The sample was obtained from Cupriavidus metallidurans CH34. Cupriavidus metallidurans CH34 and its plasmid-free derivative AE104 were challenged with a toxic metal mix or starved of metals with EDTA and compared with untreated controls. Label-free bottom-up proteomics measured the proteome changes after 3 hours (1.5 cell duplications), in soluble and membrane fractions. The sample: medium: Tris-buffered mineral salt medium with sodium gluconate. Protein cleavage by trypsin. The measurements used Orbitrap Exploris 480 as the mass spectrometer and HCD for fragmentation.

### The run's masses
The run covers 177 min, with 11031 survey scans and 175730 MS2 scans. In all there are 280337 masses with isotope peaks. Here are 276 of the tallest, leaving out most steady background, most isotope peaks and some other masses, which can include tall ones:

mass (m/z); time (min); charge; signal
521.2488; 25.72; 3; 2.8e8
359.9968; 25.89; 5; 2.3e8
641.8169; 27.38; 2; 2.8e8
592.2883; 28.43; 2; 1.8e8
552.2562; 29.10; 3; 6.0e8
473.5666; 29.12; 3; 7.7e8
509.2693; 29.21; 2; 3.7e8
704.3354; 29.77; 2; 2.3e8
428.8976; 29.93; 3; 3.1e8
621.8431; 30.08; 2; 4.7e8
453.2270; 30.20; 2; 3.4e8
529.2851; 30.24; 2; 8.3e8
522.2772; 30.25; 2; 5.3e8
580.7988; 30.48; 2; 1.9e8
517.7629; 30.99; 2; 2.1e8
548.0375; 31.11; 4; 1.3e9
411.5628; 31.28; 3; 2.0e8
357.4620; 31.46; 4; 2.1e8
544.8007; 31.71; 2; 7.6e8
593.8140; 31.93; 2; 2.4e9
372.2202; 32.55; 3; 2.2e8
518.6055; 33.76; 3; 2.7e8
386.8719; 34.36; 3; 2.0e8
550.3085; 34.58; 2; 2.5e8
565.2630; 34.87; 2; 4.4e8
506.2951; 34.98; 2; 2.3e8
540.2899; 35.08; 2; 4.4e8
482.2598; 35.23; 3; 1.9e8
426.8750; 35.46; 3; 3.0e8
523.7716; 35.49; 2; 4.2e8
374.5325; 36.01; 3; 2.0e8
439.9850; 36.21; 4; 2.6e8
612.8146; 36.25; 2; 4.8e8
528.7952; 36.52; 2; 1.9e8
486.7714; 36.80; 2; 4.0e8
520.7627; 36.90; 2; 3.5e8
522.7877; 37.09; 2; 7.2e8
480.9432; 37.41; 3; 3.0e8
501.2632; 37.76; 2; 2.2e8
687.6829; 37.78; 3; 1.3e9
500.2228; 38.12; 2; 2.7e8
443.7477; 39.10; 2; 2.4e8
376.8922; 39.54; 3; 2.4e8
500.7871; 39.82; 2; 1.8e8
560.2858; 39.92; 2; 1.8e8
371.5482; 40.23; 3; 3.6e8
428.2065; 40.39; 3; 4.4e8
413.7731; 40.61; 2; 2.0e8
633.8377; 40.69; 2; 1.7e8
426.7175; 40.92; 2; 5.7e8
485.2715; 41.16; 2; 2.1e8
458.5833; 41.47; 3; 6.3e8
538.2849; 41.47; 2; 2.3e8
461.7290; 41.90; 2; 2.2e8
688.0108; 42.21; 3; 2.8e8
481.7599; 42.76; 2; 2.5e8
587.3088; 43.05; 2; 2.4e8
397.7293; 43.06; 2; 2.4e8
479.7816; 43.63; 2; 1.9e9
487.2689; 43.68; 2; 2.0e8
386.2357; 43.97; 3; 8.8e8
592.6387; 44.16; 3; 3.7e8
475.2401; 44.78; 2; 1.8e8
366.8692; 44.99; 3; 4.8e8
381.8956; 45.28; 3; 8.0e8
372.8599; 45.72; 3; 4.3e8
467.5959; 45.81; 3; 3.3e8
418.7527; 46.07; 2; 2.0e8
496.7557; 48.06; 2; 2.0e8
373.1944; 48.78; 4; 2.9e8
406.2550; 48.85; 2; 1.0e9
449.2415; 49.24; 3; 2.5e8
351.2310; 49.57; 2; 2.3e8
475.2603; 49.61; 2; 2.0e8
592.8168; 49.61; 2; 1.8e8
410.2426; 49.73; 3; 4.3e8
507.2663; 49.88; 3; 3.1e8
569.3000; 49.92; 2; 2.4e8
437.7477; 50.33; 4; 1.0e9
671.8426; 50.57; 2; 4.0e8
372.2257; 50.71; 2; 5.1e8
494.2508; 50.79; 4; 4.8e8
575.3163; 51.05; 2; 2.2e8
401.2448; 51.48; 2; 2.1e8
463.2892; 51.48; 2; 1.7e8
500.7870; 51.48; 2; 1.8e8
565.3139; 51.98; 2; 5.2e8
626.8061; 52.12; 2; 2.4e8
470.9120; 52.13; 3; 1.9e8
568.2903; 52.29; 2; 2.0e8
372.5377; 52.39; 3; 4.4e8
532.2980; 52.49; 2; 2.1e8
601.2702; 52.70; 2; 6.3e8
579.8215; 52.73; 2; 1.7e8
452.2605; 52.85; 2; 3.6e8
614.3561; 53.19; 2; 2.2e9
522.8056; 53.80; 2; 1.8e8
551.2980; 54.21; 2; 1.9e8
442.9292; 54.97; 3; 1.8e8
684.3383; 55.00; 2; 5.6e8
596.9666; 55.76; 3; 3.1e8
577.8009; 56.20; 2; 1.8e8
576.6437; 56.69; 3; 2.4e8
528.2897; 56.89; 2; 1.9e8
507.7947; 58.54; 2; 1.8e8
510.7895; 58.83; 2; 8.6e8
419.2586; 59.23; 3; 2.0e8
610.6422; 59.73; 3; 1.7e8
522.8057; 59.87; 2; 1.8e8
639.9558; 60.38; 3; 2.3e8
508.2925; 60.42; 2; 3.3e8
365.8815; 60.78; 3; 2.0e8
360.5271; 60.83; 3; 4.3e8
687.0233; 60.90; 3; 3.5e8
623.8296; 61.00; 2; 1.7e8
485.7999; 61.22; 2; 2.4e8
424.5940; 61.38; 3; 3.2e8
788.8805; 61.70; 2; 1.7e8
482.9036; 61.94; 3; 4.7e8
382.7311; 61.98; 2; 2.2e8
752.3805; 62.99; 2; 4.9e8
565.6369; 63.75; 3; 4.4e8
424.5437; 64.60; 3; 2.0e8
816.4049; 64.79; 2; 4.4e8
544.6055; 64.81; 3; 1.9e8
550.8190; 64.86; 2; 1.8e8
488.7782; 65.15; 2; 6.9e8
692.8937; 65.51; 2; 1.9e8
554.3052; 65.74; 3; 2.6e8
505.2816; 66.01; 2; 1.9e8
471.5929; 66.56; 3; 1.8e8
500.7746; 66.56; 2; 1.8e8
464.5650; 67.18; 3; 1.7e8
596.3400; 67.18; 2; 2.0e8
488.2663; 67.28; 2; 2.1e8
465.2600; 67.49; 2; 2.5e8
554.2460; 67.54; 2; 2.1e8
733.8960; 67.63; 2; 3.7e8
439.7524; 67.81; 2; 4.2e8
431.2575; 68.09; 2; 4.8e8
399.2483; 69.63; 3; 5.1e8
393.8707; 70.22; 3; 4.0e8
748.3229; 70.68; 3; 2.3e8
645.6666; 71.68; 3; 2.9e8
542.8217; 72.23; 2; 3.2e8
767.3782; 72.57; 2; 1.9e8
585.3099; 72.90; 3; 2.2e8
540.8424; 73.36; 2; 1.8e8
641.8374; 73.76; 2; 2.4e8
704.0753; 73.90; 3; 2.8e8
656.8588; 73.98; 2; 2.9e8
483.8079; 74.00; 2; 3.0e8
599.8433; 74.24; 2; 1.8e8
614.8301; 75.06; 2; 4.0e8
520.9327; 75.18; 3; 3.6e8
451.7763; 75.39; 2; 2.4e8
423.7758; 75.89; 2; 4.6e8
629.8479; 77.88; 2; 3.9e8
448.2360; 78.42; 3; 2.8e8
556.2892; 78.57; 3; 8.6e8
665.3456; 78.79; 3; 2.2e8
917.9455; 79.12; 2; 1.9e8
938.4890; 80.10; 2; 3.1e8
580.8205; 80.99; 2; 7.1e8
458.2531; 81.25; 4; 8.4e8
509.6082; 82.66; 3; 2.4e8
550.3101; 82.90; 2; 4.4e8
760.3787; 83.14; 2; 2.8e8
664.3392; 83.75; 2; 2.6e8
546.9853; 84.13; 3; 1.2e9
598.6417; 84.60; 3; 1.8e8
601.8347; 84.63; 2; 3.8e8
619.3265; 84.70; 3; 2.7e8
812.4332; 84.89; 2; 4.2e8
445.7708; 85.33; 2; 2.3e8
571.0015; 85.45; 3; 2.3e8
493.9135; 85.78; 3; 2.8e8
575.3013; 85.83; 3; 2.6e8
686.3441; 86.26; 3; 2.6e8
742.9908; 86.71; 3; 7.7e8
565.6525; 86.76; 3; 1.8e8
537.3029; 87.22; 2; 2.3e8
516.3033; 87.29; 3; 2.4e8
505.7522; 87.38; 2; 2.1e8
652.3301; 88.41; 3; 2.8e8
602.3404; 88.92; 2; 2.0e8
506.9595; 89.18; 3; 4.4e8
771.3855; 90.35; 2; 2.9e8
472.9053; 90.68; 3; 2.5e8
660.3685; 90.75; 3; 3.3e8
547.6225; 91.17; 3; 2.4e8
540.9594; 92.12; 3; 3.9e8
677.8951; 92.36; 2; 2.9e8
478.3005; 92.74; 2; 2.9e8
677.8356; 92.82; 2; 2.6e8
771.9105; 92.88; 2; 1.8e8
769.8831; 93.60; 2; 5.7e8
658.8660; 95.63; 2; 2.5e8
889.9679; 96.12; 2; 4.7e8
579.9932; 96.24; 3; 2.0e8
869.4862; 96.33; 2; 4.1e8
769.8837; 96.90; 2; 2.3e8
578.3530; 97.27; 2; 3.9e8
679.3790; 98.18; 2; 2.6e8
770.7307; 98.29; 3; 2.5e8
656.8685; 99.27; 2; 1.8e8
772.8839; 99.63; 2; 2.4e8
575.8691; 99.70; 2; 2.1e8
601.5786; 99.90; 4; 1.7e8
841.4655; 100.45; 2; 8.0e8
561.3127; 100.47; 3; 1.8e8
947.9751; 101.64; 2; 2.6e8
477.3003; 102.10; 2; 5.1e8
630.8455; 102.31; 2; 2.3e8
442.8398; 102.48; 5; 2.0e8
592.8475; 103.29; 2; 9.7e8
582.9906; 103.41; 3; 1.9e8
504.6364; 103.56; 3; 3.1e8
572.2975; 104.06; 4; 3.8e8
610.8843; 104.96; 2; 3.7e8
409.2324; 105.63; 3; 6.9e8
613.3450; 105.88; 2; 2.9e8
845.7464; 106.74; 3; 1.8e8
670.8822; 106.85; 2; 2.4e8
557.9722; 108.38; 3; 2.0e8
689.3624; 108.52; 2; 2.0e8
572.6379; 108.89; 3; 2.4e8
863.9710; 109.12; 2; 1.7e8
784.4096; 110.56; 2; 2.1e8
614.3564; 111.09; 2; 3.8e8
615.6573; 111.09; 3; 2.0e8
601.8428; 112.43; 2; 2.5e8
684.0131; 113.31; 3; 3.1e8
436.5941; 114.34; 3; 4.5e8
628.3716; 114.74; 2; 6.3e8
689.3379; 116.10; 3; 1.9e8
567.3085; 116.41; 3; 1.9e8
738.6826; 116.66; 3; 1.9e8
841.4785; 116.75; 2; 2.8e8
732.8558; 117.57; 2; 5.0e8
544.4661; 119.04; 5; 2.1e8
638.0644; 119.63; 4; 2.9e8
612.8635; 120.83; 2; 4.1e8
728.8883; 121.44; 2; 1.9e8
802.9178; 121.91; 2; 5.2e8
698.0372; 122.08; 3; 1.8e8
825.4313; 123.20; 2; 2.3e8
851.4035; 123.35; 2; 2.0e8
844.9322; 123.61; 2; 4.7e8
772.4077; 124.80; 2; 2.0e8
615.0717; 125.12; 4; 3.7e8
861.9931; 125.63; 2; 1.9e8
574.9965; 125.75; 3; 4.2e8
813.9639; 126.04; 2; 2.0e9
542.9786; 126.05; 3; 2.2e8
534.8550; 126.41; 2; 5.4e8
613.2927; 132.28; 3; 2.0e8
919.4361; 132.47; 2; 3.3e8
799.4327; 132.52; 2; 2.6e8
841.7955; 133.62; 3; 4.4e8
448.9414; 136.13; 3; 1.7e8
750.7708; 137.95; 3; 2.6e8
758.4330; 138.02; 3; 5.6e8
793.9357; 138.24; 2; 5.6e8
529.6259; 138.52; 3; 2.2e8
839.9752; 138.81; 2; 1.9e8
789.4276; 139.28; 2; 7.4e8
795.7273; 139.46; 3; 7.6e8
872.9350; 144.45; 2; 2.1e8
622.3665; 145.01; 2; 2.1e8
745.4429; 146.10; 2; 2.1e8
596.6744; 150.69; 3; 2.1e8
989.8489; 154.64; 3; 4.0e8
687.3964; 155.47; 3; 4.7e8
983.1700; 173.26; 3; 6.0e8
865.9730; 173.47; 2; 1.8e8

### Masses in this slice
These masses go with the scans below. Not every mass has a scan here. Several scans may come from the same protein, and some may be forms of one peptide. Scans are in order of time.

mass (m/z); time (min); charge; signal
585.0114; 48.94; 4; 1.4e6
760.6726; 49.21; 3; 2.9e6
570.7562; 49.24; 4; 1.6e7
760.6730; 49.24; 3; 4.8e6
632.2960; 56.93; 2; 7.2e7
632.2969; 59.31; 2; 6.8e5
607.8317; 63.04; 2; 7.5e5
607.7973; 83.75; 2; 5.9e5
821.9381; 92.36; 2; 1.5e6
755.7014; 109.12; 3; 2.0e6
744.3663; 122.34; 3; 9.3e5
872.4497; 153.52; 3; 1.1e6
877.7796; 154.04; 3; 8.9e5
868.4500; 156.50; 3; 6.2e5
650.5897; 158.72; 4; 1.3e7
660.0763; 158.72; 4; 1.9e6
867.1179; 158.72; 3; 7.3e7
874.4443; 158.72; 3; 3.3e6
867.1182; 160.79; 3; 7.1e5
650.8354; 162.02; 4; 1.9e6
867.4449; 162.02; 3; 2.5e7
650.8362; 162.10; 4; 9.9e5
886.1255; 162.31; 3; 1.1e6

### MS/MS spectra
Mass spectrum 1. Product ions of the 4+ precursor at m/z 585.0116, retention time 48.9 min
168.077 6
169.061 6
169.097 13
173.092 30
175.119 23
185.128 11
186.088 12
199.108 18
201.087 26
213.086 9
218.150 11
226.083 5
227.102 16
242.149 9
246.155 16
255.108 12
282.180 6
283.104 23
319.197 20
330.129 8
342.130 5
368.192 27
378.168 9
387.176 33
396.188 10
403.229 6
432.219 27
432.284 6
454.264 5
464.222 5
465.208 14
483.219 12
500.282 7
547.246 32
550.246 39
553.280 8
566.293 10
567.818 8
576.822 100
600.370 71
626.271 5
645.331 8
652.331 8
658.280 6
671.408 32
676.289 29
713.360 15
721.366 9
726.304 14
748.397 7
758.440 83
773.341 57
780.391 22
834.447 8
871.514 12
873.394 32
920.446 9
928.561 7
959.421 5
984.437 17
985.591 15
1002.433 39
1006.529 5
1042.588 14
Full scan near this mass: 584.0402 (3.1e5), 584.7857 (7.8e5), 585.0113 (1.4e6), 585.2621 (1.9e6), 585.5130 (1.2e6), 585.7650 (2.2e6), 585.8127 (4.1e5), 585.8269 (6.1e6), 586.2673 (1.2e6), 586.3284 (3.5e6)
Top candidate: AEEYGSHDK(cam)TFEIPEDGEAR 0.25; or AEEYGSH(cam)DKTFEIPEDGEAR 0.10; or none of these 0.65
The site of the modification is ambiguous.
Protein: Isocitrate dehydrogenase [NADP] (icdA, Q1LGX5), if the peptide is right
Peak identities (first sequence): y1 at 175.119 | y2 at 246.155 | y4 at 432.219 | y5 at 547.246 | y6 at 676.289 | y7 at 773.341 | y7++ at 387.176 | b2 at 201.087 | b3 at 330.129 | b12++ at 726.304 | y6-H2O at 658.280 | y7-H2O++ at 378.168 | a2 at 173.092 | PED internal at 342.130

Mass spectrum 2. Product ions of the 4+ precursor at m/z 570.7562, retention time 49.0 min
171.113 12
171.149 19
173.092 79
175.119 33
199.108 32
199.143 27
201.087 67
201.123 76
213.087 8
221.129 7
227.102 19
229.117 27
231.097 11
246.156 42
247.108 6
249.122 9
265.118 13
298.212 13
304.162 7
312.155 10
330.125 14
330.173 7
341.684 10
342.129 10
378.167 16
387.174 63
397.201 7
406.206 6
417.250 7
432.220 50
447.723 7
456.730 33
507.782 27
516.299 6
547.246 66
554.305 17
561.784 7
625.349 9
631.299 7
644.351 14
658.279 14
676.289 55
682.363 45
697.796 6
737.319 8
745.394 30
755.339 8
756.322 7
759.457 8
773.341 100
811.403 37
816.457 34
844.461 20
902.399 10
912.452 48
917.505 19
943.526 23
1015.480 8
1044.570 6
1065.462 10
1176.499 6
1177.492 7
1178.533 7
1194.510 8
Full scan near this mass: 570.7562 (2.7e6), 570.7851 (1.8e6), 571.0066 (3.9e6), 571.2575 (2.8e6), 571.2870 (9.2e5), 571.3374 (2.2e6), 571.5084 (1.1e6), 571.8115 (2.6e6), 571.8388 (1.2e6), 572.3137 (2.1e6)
Top candidate: AEEYGSHDKTFEIPEDGEAR 0.99
Protein: Isocitrate dehydrogenase [NADP] (icdA, Q1LGX5)
Peak identities: y1 at 175.119 | y2 at 246.156 | y4 at 432.220 | y5 at 547.246 | y6 at 676.289 | y7 at 773.341 | y7++ at 387.174 | b2 at 201.087 | b12++ at 697.796 | y5-H2O++ at 265.118 | y6-H2O at 658.279 | y7-NH3 at 756.322 | y7-H2O++ at 378.167 | a2 at 173.092 | PE-CO internal at 199.108 | TF-CO internal at 221.129 | PE internal at 227.102 | TF internal at 249.122 | PED internal at 342.129
Likely also present: VVVVTGAGGGIGR (2+), giving b2 at 199.143 | b3 at 298.212 | y8 at 644.351 | y9 at 745.394 | y10 at 844.461 | y11 at 943.526

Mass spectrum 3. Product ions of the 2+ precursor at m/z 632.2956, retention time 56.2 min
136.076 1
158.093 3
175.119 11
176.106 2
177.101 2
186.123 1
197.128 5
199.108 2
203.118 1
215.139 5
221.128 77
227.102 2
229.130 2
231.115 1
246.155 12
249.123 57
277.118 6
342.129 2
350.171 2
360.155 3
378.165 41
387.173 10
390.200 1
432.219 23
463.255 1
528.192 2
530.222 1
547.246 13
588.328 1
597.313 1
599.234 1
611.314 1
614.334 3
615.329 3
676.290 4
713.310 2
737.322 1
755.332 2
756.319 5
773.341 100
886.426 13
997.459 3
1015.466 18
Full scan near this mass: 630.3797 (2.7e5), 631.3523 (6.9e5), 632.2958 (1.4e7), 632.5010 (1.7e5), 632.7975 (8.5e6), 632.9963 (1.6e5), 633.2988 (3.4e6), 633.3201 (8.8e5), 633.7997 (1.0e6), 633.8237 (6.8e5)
Compared with scan 2, the neutral mass is about 1016.42 Da lighter. The peaks in common include scan 2's y1, y2, y4, y5, y6, y7 and y7++.
Top candidate: TFEIPEDGEAR 0.99
Protein: Isocitrate dehydrogenase [NADP] (icdA, Q1LGX5)
Peak identities: y1 at 175.119 | y2 at 246.155 | y4 at 432.219 | y5 at 547.246 | y6 at 676.290 | y7 at 773.341 | y7++ at 387.173 | y8 at 886.426 | y9 at 1015.466 | b2 at 249.123 | b3 at 378.165 | y1-NH3 at 158.093 | y2-NH3 at 229.130 | y5-NH3 at 530.222 | y7-H2O at 755.332 | y7-NH3 at 756.319 | y9-H2O at 997.459 | b2-H2O at 231.115 | b3-H2O at 360.155 | a2 at 221.128 | a3 at 350.171 | PE-CO internal at 199.108 | PE internal at 227.102 | FE internal at 277.118 | PED internal at 342.129 | FEI internal at 390.200 | PEDGE internal at 528.192 | PEDGEA internal at 599.234

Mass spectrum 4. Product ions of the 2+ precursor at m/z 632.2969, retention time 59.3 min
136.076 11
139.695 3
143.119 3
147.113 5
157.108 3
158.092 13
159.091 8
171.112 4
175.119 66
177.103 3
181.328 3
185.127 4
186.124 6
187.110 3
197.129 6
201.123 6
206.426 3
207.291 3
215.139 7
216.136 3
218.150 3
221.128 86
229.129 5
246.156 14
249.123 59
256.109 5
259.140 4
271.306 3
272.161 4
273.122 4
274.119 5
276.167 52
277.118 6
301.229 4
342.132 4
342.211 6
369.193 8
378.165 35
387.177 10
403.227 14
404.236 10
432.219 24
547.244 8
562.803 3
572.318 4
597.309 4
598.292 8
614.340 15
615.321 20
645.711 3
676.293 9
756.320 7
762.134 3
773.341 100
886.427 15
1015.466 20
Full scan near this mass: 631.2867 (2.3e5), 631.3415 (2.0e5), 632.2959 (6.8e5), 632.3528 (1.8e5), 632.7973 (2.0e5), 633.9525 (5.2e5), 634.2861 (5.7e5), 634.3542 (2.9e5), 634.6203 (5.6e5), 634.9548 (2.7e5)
Same precursor as scan 3, but 3 min later. Recurring here: scan 3's y2, y4, y5, y6, y7, y7++, y8 and y9.
Top candidate: TFEIPEDGEAR 0.99
Protein: Isocitrate dehydrogenase [NADP] (icdA, Q1LGX5)
Peak identities: y1 at 175.119 | y2 at 246.156 | y4 at 432.219 | y5 at 547.244 | y6 at 676.293 | y7 at 773.341 | y7++ at 387.177 | y8 at 886.427 | y9 at 1015.466 | b2 at 249.123 | b3 at 378.165 | y1-H2O at 157.108 | y1-NH3 at 158.092 | y2-NH3 at 229.129 | y7-NH3 at 756.320 | a2 at 221.128 | FE internal at 277.118 | PED internal at 342.132

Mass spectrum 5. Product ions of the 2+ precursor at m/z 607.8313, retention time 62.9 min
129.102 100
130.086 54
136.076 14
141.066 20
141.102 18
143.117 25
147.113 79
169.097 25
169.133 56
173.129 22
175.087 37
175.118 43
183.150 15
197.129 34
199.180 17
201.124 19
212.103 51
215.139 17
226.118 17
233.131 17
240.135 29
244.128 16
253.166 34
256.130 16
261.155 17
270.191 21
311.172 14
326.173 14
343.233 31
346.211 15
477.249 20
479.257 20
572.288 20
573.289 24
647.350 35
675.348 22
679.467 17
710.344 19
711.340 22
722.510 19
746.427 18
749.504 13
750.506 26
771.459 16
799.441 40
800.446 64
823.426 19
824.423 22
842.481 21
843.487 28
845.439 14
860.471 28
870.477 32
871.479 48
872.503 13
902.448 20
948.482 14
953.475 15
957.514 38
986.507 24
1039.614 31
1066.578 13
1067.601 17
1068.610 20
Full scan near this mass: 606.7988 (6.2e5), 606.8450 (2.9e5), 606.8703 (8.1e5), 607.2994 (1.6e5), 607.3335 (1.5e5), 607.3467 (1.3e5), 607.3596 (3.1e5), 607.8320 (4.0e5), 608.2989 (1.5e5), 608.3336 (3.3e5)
Top candidate: GTVPNVGLMAQK 0.99
Protein: Isocitrate dehydrogenase [NADP] (icdA, Q1LGX5)
Peak identities: y1 at 147.113 | y3 at 346.211 | y4 at 477.249 | y6 at 647.350 | y7 at 746.427 | y8 at 860.471 | y9 at 957.514 | y9++ at 479.257 | y1-H2O at 129.102 | y1-NH3 at 130.086 | b2-H2O at 141.066 | b3-H2O at 240.135 | VPN internal at 311.172

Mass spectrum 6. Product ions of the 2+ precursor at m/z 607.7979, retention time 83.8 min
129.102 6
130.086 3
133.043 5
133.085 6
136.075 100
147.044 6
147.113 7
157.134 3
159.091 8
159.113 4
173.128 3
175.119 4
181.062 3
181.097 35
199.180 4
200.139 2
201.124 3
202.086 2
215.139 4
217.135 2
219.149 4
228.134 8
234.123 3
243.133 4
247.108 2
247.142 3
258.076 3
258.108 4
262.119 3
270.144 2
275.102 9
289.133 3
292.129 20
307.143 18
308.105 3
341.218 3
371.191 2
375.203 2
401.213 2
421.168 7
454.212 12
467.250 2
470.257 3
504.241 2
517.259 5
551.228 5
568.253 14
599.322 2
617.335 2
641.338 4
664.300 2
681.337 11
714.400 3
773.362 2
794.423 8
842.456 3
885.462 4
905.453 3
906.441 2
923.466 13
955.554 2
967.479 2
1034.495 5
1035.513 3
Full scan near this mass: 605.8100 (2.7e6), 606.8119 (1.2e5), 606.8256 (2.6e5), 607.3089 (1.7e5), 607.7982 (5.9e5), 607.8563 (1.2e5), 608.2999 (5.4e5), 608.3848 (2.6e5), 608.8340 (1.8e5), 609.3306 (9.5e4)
Top candidate: YQEIINFC(cam)K 0.99
Protein: Isocitrate dehydrogenase [NADP] (icdA, Q1LGX5)
Peak identities: y1 at 147.113 | y2 at 307.143 | y3 at 454.212 | y4 at 568.253 | y5 at 681.337 | y6 at 794.423 | y7 at 923.466 | b2 at 292.129 | b3 at 421.168 | y1-H2O at 129.102 | y1-NH3 at 130.086 | y2-H2O at 289.133 | y4-NH3 at 551.228 | y7-H2O at 905.453 | y7-NH3 at 906.441 | y8-NH3 at 1034.495 | y8-H2O++ at 517.259 | b2-NH3 at 275.102 | IN-CO internal at 200.139 | EI-CO internal at 215.139 | IN internal at 228.134 | NF-CO internal at 234.123 | EI internal at 243.133 | QE internal at 258.108 | NF internal at 262.119 | FC(cam) internal at 308.105 | IIN internal at 341.218 | QEI internal at 371.191 | INF internal at 375.203 | EIIN internal at 470.257 | Imm-C(cam) at 133.043 | Imm-Y at 136.075

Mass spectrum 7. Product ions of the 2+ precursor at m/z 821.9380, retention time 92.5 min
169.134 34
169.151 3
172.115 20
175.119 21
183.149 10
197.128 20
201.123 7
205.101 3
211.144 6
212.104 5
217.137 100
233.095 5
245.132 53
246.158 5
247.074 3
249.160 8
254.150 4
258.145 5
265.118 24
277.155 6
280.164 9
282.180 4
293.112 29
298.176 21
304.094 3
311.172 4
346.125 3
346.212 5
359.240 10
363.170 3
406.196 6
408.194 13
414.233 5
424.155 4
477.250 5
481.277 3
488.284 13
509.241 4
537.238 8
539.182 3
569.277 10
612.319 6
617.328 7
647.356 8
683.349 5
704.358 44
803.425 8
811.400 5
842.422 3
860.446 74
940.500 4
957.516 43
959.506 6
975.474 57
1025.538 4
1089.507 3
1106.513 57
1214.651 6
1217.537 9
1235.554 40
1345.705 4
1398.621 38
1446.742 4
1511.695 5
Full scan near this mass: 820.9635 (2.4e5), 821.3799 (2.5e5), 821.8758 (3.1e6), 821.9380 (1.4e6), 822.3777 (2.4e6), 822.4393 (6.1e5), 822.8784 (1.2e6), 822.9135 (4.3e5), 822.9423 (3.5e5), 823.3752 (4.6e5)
Compared with scan 5, this peptide measures about 428.21 Da heavier. The peaks in common include that scan's y3, y4, y6 and y9.
Top candidate: PVTMGTVPNVGLMAQK 0.80; or none of these 0.20
Protein: Isocitrate dehydrogenase [NADP] (icdA, Q1LGX5), if the peptide is right
Peak identities: y3 at 346.212 | y4 at 477.250 | y6 at 647.356 | y9 at 957.516 | y12 at 1214.651 | y13 at 1345.705 | y14 at 1446.742 | b2 at 197.128 | b3 at 298.176 | y2-NH3 at 258.145 | y9-NH3 at 940.500 | b3-H2O at 280.164 | b6-H2O at 569.277 | a2 at 169.134

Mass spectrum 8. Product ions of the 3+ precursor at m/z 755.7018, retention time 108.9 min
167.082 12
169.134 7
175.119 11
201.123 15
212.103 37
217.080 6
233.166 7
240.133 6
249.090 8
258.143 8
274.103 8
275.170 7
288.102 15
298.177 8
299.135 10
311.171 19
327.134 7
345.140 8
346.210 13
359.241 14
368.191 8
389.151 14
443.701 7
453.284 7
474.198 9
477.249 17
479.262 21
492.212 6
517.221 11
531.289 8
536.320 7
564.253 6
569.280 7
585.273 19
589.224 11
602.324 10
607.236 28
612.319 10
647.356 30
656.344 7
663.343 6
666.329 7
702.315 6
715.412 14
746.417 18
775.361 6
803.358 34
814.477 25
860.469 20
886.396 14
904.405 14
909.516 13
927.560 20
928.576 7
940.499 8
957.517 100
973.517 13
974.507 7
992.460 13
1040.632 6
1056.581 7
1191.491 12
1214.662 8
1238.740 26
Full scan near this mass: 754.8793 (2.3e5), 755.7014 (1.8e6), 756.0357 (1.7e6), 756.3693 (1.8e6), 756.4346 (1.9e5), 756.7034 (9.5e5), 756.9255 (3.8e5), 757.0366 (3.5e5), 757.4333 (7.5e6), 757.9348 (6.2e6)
Relative to scan 5, the neutral mass is about 1050.44 Da heavier. Recurring here: scan 5's y3, y4, y6, y7, y8, y9 and y9++.
Top candidate: TN(deam)GAFDPVTM(ox)GTVPNVGLMAQK 0.95
Protein: Isocitrate dehydrogenase [NADP] (icdA, Q1LGX5)
Peak identities: y2 at 275.170 | y3 at 346.210 | y4 at 477.249 | y6 at 647.356 | y7 at 746.417 | y8 at 860.469 | y9 at 957.517 | y9++ at 479.262 | y10 at 1056.581 | y12 at 1214.662 | b2 at 217.080 | b3 at 274.103 | b4 at 345.140 | b5 at 492.212 | b6 at 607.236 | b8 at 803.358 | b9 at 904.405 | y2-NH3 at 258.143 | y9-NH3 at 940.499 | b4-H2O at 327.134 | b5-H2O at 474.198 | b6-H2O at 589.224 | b9-H2O at 886.396 | b12-H2O at 1191.491 | a8 at 775.361 | VT internal at 201.123 | PN internal at 212.103 | TM(ox) internal at 249.090 | PVT internal at 298.177 | VPN internal at 311.171 | PNVG internal at 368.191 | PNVGLM internal at 612.319

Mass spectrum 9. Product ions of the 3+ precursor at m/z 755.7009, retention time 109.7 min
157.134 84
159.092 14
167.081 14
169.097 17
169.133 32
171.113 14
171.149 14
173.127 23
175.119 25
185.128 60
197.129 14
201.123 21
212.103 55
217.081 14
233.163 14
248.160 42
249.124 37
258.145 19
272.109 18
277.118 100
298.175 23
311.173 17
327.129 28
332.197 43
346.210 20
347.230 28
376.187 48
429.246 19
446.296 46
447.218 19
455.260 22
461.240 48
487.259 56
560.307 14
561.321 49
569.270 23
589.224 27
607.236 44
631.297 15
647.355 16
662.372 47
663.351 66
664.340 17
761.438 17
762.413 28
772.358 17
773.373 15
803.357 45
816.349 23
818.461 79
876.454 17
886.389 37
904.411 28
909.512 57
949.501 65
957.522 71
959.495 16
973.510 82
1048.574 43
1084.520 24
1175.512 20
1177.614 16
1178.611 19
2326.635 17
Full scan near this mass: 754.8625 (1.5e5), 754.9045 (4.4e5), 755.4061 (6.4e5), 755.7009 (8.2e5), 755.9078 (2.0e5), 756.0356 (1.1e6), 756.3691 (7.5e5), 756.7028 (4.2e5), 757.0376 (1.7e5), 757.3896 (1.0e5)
Same precursor as scan 8. A modification may sit on another residue here, which would move the fragments between the two sites. The peaks in common include that scan's b2, b6, b8, b9 and y3.
Top candidate: TN(deam)GAFDPVTMGTVPNVGLM(ox)AQK 0.90
Protein: Isocitrate dehydrogenase [NADP] (icdA, Q1LGX5)
Peak identities: y3 at 346.210 | y6 at 663.351 | y7 at 762.413 | y8 at 876.454 | y9 at 973.510 | y9++ at 487.259 | b2 at 217.081 | b6 at 607.236 | b8 at 803.357 | b9 at 904.411 | y2-NH3 at 258.145 | y4-CH4SO at 429.246 | y9-CH4SO at 909.512 | y9-CH4SO++ at 455.260 | b4-H2O at 327.129 | b6-H2O at 589.224 | b9-H2O at 886.389 | b12-H2O at 1175.512 | PVT internal at 298.175 | VPN internal at 311.173

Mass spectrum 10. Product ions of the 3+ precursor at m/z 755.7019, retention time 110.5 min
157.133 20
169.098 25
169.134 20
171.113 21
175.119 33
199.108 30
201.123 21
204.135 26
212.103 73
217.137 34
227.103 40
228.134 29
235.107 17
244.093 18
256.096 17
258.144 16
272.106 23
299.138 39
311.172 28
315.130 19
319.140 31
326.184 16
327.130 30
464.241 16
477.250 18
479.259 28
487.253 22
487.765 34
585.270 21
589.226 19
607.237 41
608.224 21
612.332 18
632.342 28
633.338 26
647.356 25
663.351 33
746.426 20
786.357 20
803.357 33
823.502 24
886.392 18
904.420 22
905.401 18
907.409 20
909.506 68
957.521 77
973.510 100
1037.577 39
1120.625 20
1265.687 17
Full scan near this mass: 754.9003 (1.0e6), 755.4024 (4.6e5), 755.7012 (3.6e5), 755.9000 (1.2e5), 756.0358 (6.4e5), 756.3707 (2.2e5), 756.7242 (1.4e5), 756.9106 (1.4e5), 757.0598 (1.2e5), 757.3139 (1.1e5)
The same precursor as scan 8, but 2 min later. Shared peaks include that scan's b6, b8, y4, y6, y7, y9 and y9++.
Top candidate: TN(deam)GAFDPVTM(ox)GTVPNVGLMAQK 0.85; or none of these 0.15
Protein: Isocitrate dehydrogenase [NADP] (icdA, Q1LGX5)
Peak identities: y4 at 477.250 | y6 at 647.356 | y7 at 746.426 | y9 at 957.521 | y9++ at 479.259 | b6 at 607.237 | b8 at 803.357 | y2-NH3 at 258.144 | b3-H2O at 256.096 | b4-H2O at 327.130 | b6-H2O at 589.226 | b9-H2O at 886.392 | N(deam)GA internal at 244.093 | VPN internal at 311.172

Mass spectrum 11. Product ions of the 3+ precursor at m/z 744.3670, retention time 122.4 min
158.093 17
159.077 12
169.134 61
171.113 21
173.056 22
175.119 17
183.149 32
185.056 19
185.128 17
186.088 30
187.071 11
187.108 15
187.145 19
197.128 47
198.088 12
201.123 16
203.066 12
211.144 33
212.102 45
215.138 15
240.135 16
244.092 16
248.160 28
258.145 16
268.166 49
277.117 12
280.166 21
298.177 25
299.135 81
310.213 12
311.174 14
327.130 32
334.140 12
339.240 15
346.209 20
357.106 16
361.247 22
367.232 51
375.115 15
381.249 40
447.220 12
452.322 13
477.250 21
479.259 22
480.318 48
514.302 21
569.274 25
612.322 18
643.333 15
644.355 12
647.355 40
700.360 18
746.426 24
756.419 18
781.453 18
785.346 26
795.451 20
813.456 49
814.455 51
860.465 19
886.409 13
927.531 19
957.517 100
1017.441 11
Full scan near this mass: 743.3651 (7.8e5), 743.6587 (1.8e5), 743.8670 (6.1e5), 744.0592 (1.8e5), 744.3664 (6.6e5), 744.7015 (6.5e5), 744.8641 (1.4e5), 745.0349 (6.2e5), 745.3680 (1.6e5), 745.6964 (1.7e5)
Top candidate: TN(-nh3)GAFDPVTMGTVPNVGLMAQK 0.30; or none of these 0.70
Protein: Isocitrate dehydrogenase [NADP] (icdA, Q1LGX5), if the peptide is right
Peak identities: y3 at 346.209 | y4 at 477.250 | y6 at 647.355 | y7 at 746.426 | y8 at 860.465 | y9 at 957.517 | y9++ at 479.259 | b4 at 327.130 | b8 at 785.346 | b10 at 1017.441 | y2-NH3 at 258.145 | a4 at 299.135 | PVT-H2O internal at 280.166 | PVT internal at 298.177 | VPN internal at 311.174 | AFD internal at 334.140 | PNVGLM internal at 612.322

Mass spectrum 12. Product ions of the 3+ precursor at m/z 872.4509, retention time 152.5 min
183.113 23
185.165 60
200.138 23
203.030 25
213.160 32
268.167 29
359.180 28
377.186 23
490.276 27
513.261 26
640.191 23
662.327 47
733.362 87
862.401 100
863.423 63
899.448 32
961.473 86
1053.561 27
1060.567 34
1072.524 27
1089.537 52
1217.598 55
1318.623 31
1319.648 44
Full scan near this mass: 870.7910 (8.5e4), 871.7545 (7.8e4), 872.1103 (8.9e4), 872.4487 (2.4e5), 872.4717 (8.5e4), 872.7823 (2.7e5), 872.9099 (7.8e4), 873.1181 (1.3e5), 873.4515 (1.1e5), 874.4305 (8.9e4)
Top candidate: IVDNATGEVLTALTQQVEAGDIW(ox)R 0.70; or none of these 0.30
Protein: Isocitrate dehydrogenase [NADP] (icdA, Q1LGX5), if the peptide is right
Peak identities: y2 at 377.186 | y3 at 490.276 | y5 at 662.327 | y6 at 733.362 | y7 at 862.401 | y8 at 961.473 | y9 at 1089.537 | y10 at 1217.598 | y11 at 1318.623 | b2 at 213.160 | b5 at 513.261 | b9 at 899.448 | y2-H2O at 359.180 | y9-NH3 at 1072.524 | a2 at 185.165

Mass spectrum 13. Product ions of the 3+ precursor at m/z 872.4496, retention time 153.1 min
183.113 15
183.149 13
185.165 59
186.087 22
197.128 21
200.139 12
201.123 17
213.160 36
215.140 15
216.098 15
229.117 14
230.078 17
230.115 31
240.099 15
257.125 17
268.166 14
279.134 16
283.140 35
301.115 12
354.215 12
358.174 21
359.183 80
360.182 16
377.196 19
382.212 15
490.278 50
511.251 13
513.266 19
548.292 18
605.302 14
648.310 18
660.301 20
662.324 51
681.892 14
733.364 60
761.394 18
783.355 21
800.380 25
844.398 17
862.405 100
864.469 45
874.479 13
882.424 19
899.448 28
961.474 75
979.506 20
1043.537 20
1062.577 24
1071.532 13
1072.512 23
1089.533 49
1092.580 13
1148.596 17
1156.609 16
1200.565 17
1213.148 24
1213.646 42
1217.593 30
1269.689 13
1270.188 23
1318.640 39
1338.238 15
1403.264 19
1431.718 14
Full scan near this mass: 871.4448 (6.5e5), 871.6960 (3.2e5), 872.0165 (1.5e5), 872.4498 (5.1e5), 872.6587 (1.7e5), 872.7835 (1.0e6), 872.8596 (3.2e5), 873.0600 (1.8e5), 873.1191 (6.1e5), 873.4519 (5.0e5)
Top candidate: IVDNATGEVLTALTQQVEAGDIW(ox)R 0.75; or none of these 0.25
Protein: Isocitrate dehydrogenase [NADP] (icdA, Q1LGX5), if the peptide is right
Peak identities: y2 at 377.196 | y3 at 490.278 | y4 at 605.302 | y5 at 662.324 | y6 at 733.364 | y7 at 862.405 | y8 at 961.474 | y9 at 1089.533 | y10 at 1217.593 | y11 at 1318.640 | y12 at 1431.718 | b2 at 213.160 | b5 at 513.266 | b8 at 800.380 | b9 at 899.448 | y2-H2O at 359.183 | y7-H2O at 844.398 | y9-H2O at 1071.532 | y9-NH3 at 1072.512 | y10-NH3 at 1200.565 | b8-NH3 at 783.355 | b9-NH3 at 882.424 | a2 at 185.165 | NA internal at 186.087 | LT-H2O internal at 197.128 | EV-CO internal at 201.123 | LT internal at 215.140 | EV internal at 229.117 | DN internal at 230.078 | TQ internal at 230.115 | QQ internal at 257.125 | DNA internal at 301.115 | TQQ internal at 358.174

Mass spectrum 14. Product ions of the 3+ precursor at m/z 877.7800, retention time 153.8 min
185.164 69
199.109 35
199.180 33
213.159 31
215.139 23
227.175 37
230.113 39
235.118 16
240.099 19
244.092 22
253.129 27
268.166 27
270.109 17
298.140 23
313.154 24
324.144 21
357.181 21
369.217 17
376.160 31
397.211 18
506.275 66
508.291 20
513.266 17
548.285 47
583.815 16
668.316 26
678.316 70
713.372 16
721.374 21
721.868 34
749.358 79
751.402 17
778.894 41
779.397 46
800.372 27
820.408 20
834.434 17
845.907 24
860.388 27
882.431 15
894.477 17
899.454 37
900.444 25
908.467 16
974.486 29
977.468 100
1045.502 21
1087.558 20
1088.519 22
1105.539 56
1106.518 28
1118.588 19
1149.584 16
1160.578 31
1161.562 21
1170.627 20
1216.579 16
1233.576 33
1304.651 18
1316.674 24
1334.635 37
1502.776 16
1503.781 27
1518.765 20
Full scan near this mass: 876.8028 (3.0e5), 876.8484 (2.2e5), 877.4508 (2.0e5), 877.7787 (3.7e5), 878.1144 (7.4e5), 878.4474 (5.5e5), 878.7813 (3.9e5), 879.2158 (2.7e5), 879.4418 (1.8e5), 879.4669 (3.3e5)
Top candidate: IVDNATGEVLTALTQQVEAGDIW(diox)R 0.85; or none of these 0.15
Protein: Isocitrate dehydrogenase [NADP] (icdA, Q1LGX5)
Peak identities: y3 at 506.275 | y5 at 678.316 | y6 at 749.358 | y8 at 977.468 | y9 at 1105.539 | y10 at 1233.576 | y11 at 1334.635 | y13 at 1518.765 | b2 at 213.159 | b5 at 513.266 | b8 at 800.372 | b9 at 899.454 | y2-NH3 at 376.160 | y7-H2O at 860.388 | y9-NH3 at 1088.519 | y10-NH3 at 1216.579 | b9-NH3 at 882.431 | a2 at 185.164 | LT internal at 215.139 | TQ internal at 230.113 | AGD internal at 244.092

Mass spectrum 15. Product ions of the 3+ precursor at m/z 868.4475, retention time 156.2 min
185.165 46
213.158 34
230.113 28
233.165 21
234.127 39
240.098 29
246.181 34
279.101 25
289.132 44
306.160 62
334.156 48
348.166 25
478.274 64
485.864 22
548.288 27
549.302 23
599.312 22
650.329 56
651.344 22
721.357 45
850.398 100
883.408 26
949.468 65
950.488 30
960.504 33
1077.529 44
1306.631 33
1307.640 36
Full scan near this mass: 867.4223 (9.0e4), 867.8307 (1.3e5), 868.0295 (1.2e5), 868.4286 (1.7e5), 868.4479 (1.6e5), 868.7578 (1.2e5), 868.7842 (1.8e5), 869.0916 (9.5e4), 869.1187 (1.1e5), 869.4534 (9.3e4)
Top candidate: IVDNATGEVLTALTQQVEAGDIW(kyn)R 0.40; or none of these 0.60
Protein: Isocitrate dehydrogenase [NADP] (icdA, Q1LGX5), if the peptide is right
Peak identities: y3 at 478.274 | y5 at 650.329 | y6 at 721.357 | y7 at 850.398 | y8 at 949.468 | y9 at 1077.529 | y11 at 1306.631 | b2 at 213.158 | y2-NH3 at 348.166 | a2 at 185.165 | TQ internal at 230.113 | y11 iso1 at 1307.640

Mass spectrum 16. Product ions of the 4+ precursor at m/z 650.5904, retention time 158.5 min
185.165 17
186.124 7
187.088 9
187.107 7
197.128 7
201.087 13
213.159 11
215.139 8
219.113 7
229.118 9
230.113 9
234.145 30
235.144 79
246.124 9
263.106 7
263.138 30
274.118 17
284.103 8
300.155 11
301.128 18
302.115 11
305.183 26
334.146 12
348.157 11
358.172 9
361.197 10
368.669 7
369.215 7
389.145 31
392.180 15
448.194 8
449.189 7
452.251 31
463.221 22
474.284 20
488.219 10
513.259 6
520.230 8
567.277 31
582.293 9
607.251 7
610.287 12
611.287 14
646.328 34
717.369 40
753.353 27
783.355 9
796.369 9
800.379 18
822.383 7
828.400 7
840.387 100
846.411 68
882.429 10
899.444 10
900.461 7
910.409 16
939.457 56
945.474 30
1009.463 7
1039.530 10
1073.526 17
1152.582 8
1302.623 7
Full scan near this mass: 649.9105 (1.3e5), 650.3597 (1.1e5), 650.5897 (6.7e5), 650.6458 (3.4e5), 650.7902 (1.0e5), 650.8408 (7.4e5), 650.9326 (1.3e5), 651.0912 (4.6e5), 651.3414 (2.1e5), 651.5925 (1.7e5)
Relative to scan 14, this peptide measures about 31.99 Da lighter. Recurring here: that scan's b2, b5, b8 and b9. Moved by the same mass: scan 14's y3 to 474.284, y5 to 646.328, y6 to 717.369, y8 to 945.474, y11 to 1302.623.
Top candidate: IVDNATGEVLTALTQQVEAGDIWR 0.99
Protein: Isocitrate dehydrogenase [NADP] (icdA, Q1LGX5)
Peak identities: y2 at 361.197 | y3 at 474.284 | y5 at 646.328 | y6 at 717.369 | y7 at 846.411 | y8 at 945.474 | y9 at 1073.526 | y11 at 1302.623 | b2 at 213.159 | b5 at 513.259 | b8 at 800.379 | b9 at 899.444 | y7-H2O at 828.400 | b8-NH3 at 783.355 | b9-NH3 at 882.429 | a2 at 185.165 | ATG internal at 230.113 | VEA internal at 300.155 | TQQ internal at 358.172

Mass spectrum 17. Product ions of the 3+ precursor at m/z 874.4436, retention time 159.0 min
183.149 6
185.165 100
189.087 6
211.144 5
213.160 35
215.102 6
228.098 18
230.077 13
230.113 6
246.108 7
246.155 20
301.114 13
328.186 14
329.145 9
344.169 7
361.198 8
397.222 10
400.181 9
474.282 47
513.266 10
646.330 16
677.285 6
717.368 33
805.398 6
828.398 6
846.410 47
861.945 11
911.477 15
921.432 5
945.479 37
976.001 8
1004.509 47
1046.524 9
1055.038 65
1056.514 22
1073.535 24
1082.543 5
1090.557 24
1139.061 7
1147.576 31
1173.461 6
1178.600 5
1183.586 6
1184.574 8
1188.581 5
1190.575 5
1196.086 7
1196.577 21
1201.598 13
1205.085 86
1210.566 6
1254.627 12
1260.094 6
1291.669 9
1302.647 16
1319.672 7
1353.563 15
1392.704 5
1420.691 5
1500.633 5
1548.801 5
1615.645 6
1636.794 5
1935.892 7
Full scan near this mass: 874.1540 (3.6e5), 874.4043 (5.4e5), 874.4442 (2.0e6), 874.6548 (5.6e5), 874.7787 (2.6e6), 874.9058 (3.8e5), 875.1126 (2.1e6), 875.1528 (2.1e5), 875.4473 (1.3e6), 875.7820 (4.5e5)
Top candidate: not identified

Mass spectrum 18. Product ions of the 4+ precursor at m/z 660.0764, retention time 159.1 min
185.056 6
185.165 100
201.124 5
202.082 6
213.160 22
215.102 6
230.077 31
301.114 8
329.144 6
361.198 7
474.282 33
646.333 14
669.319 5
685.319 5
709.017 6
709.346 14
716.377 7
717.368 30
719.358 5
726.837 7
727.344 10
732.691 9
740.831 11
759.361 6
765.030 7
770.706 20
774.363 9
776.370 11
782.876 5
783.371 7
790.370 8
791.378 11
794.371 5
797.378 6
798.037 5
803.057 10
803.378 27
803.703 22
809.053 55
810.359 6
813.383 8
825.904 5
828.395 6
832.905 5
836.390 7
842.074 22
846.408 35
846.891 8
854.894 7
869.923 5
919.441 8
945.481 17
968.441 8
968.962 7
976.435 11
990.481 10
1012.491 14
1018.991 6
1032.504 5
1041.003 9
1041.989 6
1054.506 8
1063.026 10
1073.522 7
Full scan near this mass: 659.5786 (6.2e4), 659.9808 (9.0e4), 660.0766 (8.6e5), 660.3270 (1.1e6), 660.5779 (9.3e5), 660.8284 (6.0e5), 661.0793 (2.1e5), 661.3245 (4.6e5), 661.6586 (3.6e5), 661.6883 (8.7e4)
Top candidate: no reliable match

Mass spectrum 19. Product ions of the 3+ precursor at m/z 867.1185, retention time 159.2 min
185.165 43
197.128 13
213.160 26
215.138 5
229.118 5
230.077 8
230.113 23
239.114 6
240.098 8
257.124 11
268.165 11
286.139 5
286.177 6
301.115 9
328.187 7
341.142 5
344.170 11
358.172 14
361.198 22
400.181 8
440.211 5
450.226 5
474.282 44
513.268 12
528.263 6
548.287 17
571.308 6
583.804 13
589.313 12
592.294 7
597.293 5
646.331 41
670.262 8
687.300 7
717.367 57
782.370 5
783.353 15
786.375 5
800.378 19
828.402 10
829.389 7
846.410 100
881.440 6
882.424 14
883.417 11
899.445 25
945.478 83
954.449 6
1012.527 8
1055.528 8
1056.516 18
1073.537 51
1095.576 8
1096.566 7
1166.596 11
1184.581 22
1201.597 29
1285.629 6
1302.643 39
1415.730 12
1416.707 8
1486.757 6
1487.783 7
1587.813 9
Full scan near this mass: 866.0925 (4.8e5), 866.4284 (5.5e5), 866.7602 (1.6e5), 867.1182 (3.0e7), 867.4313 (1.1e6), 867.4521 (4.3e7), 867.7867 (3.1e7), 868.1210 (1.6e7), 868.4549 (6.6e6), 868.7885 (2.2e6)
Same neutral mass as scan 16, at another charge. The peaks in common include scan 16's y2, y3, y5, y6, y7, y8, y9 and y11.
Top candidate: IVDNATGEVLTALTQQVEAGDIWR 0.99
Protein: Isocitrate dehydrogenase [NADP] (icdA, Q1LGX5)
Peak identities: y2 at 361.198 | y3 at 474.282 | y4 at 589.313 | y5 at 646.331 | y6 at 717.367 | y7 at 846.410 | y8 at 945.478 | y9 at 1073.537 | y10 at 1201.597 | y11 at 1302.643 | y12 at 1415.730 | y13 at 1486.757 | y14 at 1587.813 | b2 at 213.160 | b3 at 328.187 | b5 at 513.268 | b8 at 800.378 | b9 at 899.445 | b10 at 1012.527 | y2-NH3 at 344.170 | y7-H2O at 828.402 | y7-NH3 at 829.389 | y9-H2O at 1055.528 | y9-NH3 at 1056.516 | y9-H2O++ at 528.263 | y10-H2O++ at 592.294 | b6-NH3 at 597.293 | b8-H2O at 782.370 | b8-NH3 at 783.353 | b9-H2O at 881.440 | b9-NH3 at 882.424 | b11-H2O at 1095.576 | b12-H2O at 1166.596 | a2 at 185.165 | LT-H2O internal at 197.128 | LT internal at 215.138 | EV internal at 229.118 | DN internal at 230.077 | TQ internal at 230.113 | QQ internal at 257.124 | LTA-H2O internal at 268.165 | GEV internal at 286.139 | LTA internal at 286.177 | DNA internal at 301.115 | TQQ internal at 358.172 | VDNA internal at 400.181

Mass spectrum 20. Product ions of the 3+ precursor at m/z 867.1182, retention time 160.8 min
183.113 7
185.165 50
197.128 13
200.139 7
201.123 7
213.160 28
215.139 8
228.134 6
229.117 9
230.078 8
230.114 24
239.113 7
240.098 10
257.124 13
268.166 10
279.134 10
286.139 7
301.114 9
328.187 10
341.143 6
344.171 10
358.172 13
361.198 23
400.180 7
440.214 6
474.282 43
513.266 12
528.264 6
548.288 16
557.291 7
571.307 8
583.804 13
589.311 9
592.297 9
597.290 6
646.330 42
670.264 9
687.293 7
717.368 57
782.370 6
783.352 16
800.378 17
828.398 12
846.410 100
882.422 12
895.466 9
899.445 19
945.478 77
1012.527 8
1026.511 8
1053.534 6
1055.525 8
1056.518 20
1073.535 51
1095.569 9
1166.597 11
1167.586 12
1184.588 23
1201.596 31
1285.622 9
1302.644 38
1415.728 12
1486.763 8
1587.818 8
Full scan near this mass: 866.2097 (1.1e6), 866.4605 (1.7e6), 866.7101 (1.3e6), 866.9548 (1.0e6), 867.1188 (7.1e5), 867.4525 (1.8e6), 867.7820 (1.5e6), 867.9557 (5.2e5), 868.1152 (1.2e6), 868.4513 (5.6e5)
The same neutral mass as scan 16, in a different charge state, but 2 min later. Shared peaks include scan 16's y2, y3, y5, y6, y7, y8, y9 and y11.
Top candidate: IVDNATGEVLTALTQQVEAGDIWR 0.99
Protein: Isocitrate dehydrogenase [NADP] (icdA, Q1LGX5)
Peak identities: y2 at 361.198 | y3 at 474.282 | y4 at 589.311 | y5 at 646.330 | y6 at 717.368 | y7 at 846.410 | y8 at 945.478 | y9 at 1073.535 | y10 at 1201.596 | y11 at 1302.644 | y12 at 1415.728 | y13 at 1486.763 | y14 at 1587.818 | b2 at 213.160 | b3 at 328.187 | b5 at 513.266 | b8 at 800.378 | b9 at 899.445 | b10 at 1012.527 | y2-NH3 at 344.171 | y7-H2O at 828.398 | y9-H2O at 1055.525 | y9-NH3 at 1056.518 | y9-H2O++ at 528.264 | y10-H2O++ at 592.297 | y11-NH3 at 1285.622 | b6-NH3 at 597.290 | b8-H2O at 782.370 | b8-NH3 at 783.352 | b9-NH3 at 882.422 | b11-H2O at 1095.569 | b12-H2O at 1166.597 | b12-NH3 at 1167.586 | a2 at 185.165 | LT-H2O internal at 197.128 | QV-CO internal at 200.139 | EV-CO internal at 201.123 | LT internal at 215.139 | QV internal at 228.134 | EV internal at 229.117 | DN internal at 230.078 | TQ internal at 230.114 | QQ internal at 257.124 | GEV internal at 286.139 | DNA internal at 301.114 | TQQ internal at 358.172 | VDNA internal at 400.180

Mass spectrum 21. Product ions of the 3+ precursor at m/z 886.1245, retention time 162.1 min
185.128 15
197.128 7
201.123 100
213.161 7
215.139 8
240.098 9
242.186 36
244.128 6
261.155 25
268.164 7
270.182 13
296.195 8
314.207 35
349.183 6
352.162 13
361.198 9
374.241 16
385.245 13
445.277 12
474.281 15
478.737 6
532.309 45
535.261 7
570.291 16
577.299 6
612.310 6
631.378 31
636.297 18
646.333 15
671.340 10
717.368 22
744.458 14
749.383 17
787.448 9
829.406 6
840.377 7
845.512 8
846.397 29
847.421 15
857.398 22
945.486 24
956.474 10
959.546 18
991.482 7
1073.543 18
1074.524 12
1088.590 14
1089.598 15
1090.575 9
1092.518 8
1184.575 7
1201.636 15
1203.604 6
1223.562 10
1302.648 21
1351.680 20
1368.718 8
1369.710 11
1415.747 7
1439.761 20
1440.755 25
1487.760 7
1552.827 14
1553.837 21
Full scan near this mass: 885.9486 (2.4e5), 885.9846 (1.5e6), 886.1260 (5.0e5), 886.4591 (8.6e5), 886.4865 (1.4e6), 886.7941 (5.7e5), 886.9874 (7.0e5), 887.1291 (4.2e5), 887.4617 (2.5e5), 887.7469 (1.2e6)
Compared with scan 19, this peptide measures about 57.02 Da heavier. Shared peaks include scan 19's y3, y5, y6, y7, y8, y9, y11 and y12. Moved by the same mass: that scan's b2 to 270.182, b5 to 570.291, b8 to 857.398, b9 to 956.474.
Top candidate: (cam)-IVDNATGEVLTALTQQVEAGDIWR 0.60; or IVD(cam)NATGEVLTALTQQVEAGDIWR 0.05; or none of these 0.35
The site of the modification is ambiguous.
Protein: Isocitrate dehydrogenase [NADP] (icdA, Q1LGX5), if the peptide is right
Peak identities (first sequence): y2 at 361.198 | y3 at 474.281 | y5 at 646.333 | y6 at 717.368 | y7 at 846.397 | y8 at 945.486 | y9 at 1073.543 | y11 at 1302.648 | y12 at 1415.747 | b2 at 270.182 | b5 at 570.291 | b6 at 671.340 | b8 at 857.398 | b9 at 956.474 | y10-NH3 at 1184.575 | b8-NH3 at 840.377 | a2 at 242.186 | a8 at 829.406 | VLT-H2O internal at 296.195 | VLT internal at 314.207 | VLTA internal at 385.245

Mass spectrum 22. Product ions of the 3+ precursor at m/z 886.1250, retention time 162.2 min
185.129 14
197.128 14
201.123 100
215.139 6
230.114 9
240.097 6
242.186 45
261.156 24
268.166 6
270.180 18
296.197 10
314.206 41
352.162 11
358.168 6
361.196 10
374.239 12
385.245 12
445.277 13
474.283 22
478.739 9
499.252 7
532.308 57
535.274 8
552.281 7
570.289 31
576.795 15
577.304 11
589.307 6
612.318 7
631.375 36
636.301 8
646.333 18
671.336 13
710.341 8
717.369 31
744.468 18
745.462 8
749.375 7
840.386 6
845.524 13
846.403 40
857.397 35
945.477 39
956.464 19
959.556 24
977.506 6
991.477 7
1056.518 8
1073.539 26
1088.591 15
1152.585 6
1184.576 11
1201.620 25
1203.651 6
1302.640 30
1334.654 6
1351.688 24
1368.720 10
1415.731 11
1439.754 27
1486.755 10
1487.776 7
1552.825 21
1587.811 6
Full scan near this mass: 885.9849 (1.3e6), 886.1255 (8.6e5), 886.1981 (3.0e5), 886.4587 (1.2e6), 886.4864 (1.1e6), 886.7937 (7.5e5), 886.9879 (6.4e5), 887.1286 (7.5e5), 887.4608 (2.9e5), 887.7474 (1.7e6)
Against scan 19, this peptide measures about 57.02 Da heavier. Recurring here: scan 19's y6, y7, y8, y9, y11, y12, y13 and y14. Moved by the same mass: that scan's b2 to 270.180, b5 to 570.289, b8 to 857.397, b9 to 956.464.
Top candidate: (cam)-IVDNATGEVLTALTQQVEAGDIWR 0.60; or none of these 0.40
Protein: Isocitrate dehydrogenase [NADP] (icdA, Q1LGX5), if the peptide is right
Peak identities: y2 at 361.196 | y3 at 474.283 | y4 at 589.307 | y5 at 646.333 | y6 at 717.369 | y7 at 846.403 | y8 at 945.477 | y9 at 1073.539 | y11 at 1302.640 | y12 at 1415.731 | y13 at 1486.755 | y14 at 1587.811 | b2 at 270.180 | b4 at 499.252 | b5 at 570.289 | b6 at 671.336 | b8 at 857.397 | b9 at 956.464 | y9-NH3 at 1056.518 | y10-NH3 at 1184.576 | b5-H2O at 552.281 | b7-H2O at 710.341 | b8-NH3 at 840.386 | b11-H2O at 1152.585 | a2 at 242.186 | AL internal at 185.129 | LT-H2O internal at 197.128 | LT internal at 215.139 | TQ internal at 230.114 | VLT-H2O internal at 296.197 | VLT internal at 314.206 | VLTA internal at 385.245

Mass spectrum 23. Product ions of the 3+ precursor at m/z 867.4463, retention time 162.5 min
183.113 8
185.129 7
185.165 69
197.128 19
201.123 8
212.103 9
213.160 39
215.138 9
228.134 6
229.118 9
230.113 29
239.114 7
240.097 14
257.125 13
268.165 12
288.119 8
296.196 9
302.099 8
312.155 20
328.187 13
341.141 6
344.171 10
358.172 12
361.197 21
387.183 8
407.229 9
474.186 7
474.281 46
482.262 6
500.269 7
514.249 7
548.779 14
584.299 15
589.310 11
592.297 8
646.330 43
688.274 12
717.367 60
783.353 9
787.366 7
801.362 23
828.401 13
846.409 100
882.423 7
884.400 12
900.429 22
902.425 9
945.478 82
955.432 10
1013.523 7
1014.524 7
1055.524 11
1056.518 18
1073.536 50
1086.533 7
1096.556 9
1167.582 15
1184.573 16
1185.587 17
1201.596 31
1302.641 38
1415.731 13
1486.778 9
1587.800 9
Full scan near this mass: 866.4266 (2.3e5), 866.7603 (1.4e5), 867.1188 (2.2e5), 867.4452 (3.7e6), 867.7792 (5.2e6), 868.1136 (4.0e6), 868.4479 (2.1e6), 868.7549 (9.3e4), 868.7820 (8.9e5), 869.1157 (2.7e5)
Relative to scan 19, the neutral mass is about 0.98 Da heavier. Shared peaks include scan 19's y6, y7, y8, y9, y10, y11, y12 and y14. Moved by the same mass: that scan's b5 to 514.249, b8 to 801.362, b9 to 900.429, b10 to 1013.523.
Top candidate: IVDN(deam)ATGEVLTALTQQVEAGDIWR 0.95
Protein: Isocitrate dehydrogenase [NADP] (icdA, Q1LGX5)
Peak identities: y2 at 361.197 | y3 at 474.281 | y4 at 589.310 | y5 at 646.330 | y6 at 717.367 | y7 at 846.409 | y8 at 945.478 | y9 at 1073.536 | y10 at 1201.596 | y11 at 1302.641 | y12 at 1415.731 | y14 at 1587.800 | b2 at 213.160 | b3 at 328.187 | b5 at 514.249 | b8 at 801.362 | b9 at 900.429 | b10 at 1013.523 | y2-NH3 at 344.171 | y7-H2O at 828.401 | y9-H2O at 1055.524 | y9-NH3 at 1056.518 | y10-NH3 at 1184.573 | y10-H2O++ at 592.297 | b8-H2O at 783.353 | b9-H2O at 882.423 | b11-H2O at 1096.556 | b12-H2O at 1167.582 | a2 at 185.165 | AL internal at 185.129 | LT-H2O internal at 197.128 | EV-CO internal at 201.123 | TQ-H2O internal at 212.103 | LT internal at 215.138 | QV internal at 228.134 | EV internal at 229.118 | TQ internal at 230.113 | QQ internal at 257.125 | N(deam)AT internal at 288.119 | DN(deam)A internal at 302.099 | TQQ internal at 358.172 | b10 iso1 at 1014.524 | y10-NH3 iso1 at 1185.587

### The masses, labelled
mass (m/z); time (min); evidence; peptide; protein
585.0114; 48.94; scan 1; AEEYGSHDK(cam)TFEIPEDGEAR (only a guess); icdA, if the peptide is right
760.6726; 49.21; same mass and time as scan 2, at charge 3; AEEYGSHDKTFEIPEDGEAR; icdA
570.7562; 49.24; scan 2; AEEYGSHDKTFEIPEDGEAR; icdA
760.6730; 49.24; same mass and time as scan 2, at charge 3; AEEYGSHDKTFEIPEDGEAR; icdA
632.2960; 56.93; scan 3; TFEIPEDGEAR; icdA
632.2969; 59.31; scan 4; TFEIPEDGEAR; icdA
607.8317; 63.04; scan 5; GTVPNVGLMAQK; icdA
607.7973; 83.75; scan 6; YQEIINFC(cam)K; icdA
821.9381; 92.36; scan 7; PVTMGTVPNVGLMAQK (uncertain); icdA, if the peptide is right
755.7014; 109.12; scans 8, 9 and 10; TN(deam)GAFDPVTM(ox)GTVPNVGLMAQK; icdA
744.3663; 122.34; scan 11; TN(-nh3)GAFDPVTMGTVPNVGLMAQK (only a guess); icdA, if the peptide is right
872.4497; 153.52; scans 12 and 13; IVDNATGEVLTALTQQVEAGDIW(ox)R (uncertain); icdA, if the peptide is right
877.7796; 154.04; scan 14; IVDNATGEVLTALTQQVEAGDIW(diox)R; icdA
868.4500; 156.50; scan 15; IVDNATGEVLTALTQQVEAGDIW(kyn)R (only a guess); icdA, if the peptide is right
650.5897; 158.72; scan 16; IVDNATGEVLTALTQQVEAGDIWR; icdA
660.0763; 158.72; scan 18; no label; -
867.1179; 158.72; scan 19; IVDNATGEVLTALTQQVEAGDIWR; icdA
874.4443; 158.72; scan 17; no label; -
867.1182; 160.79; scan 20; IVDNATGEVLTALTQQVEAGDIWR; icdA
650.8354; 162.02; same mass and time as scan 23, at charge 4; IVDN(deam)ATGEVLTALTQQVEAGDIWR; icdA
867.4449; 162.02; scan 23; IVDN(deam)ATGEVLTALTQQVEAGDIWR; icdA
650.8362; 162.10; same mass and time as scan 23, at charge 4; IVDN(deam)ATGEVLTALTQQVEAGDIWR; icdA
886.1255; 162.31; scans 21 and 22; (cam)-IVDNATGEVLTALTQQVEAGDIWR (uncertain); icdA, if the peptide is right

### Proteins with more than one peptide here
- Scans 2, 3, 4, 5, 6, 8, 9, 10, 14, 16, 19, 20 and 23: 6 peptides of Isocitrate dehydrogenase [NADP] (icdA, Q1LGX5). These scans cover residues 388-462 of its 747 residues. Scans 1, 7, 11, 12, 13, 15, 21 and 22 may belong here too.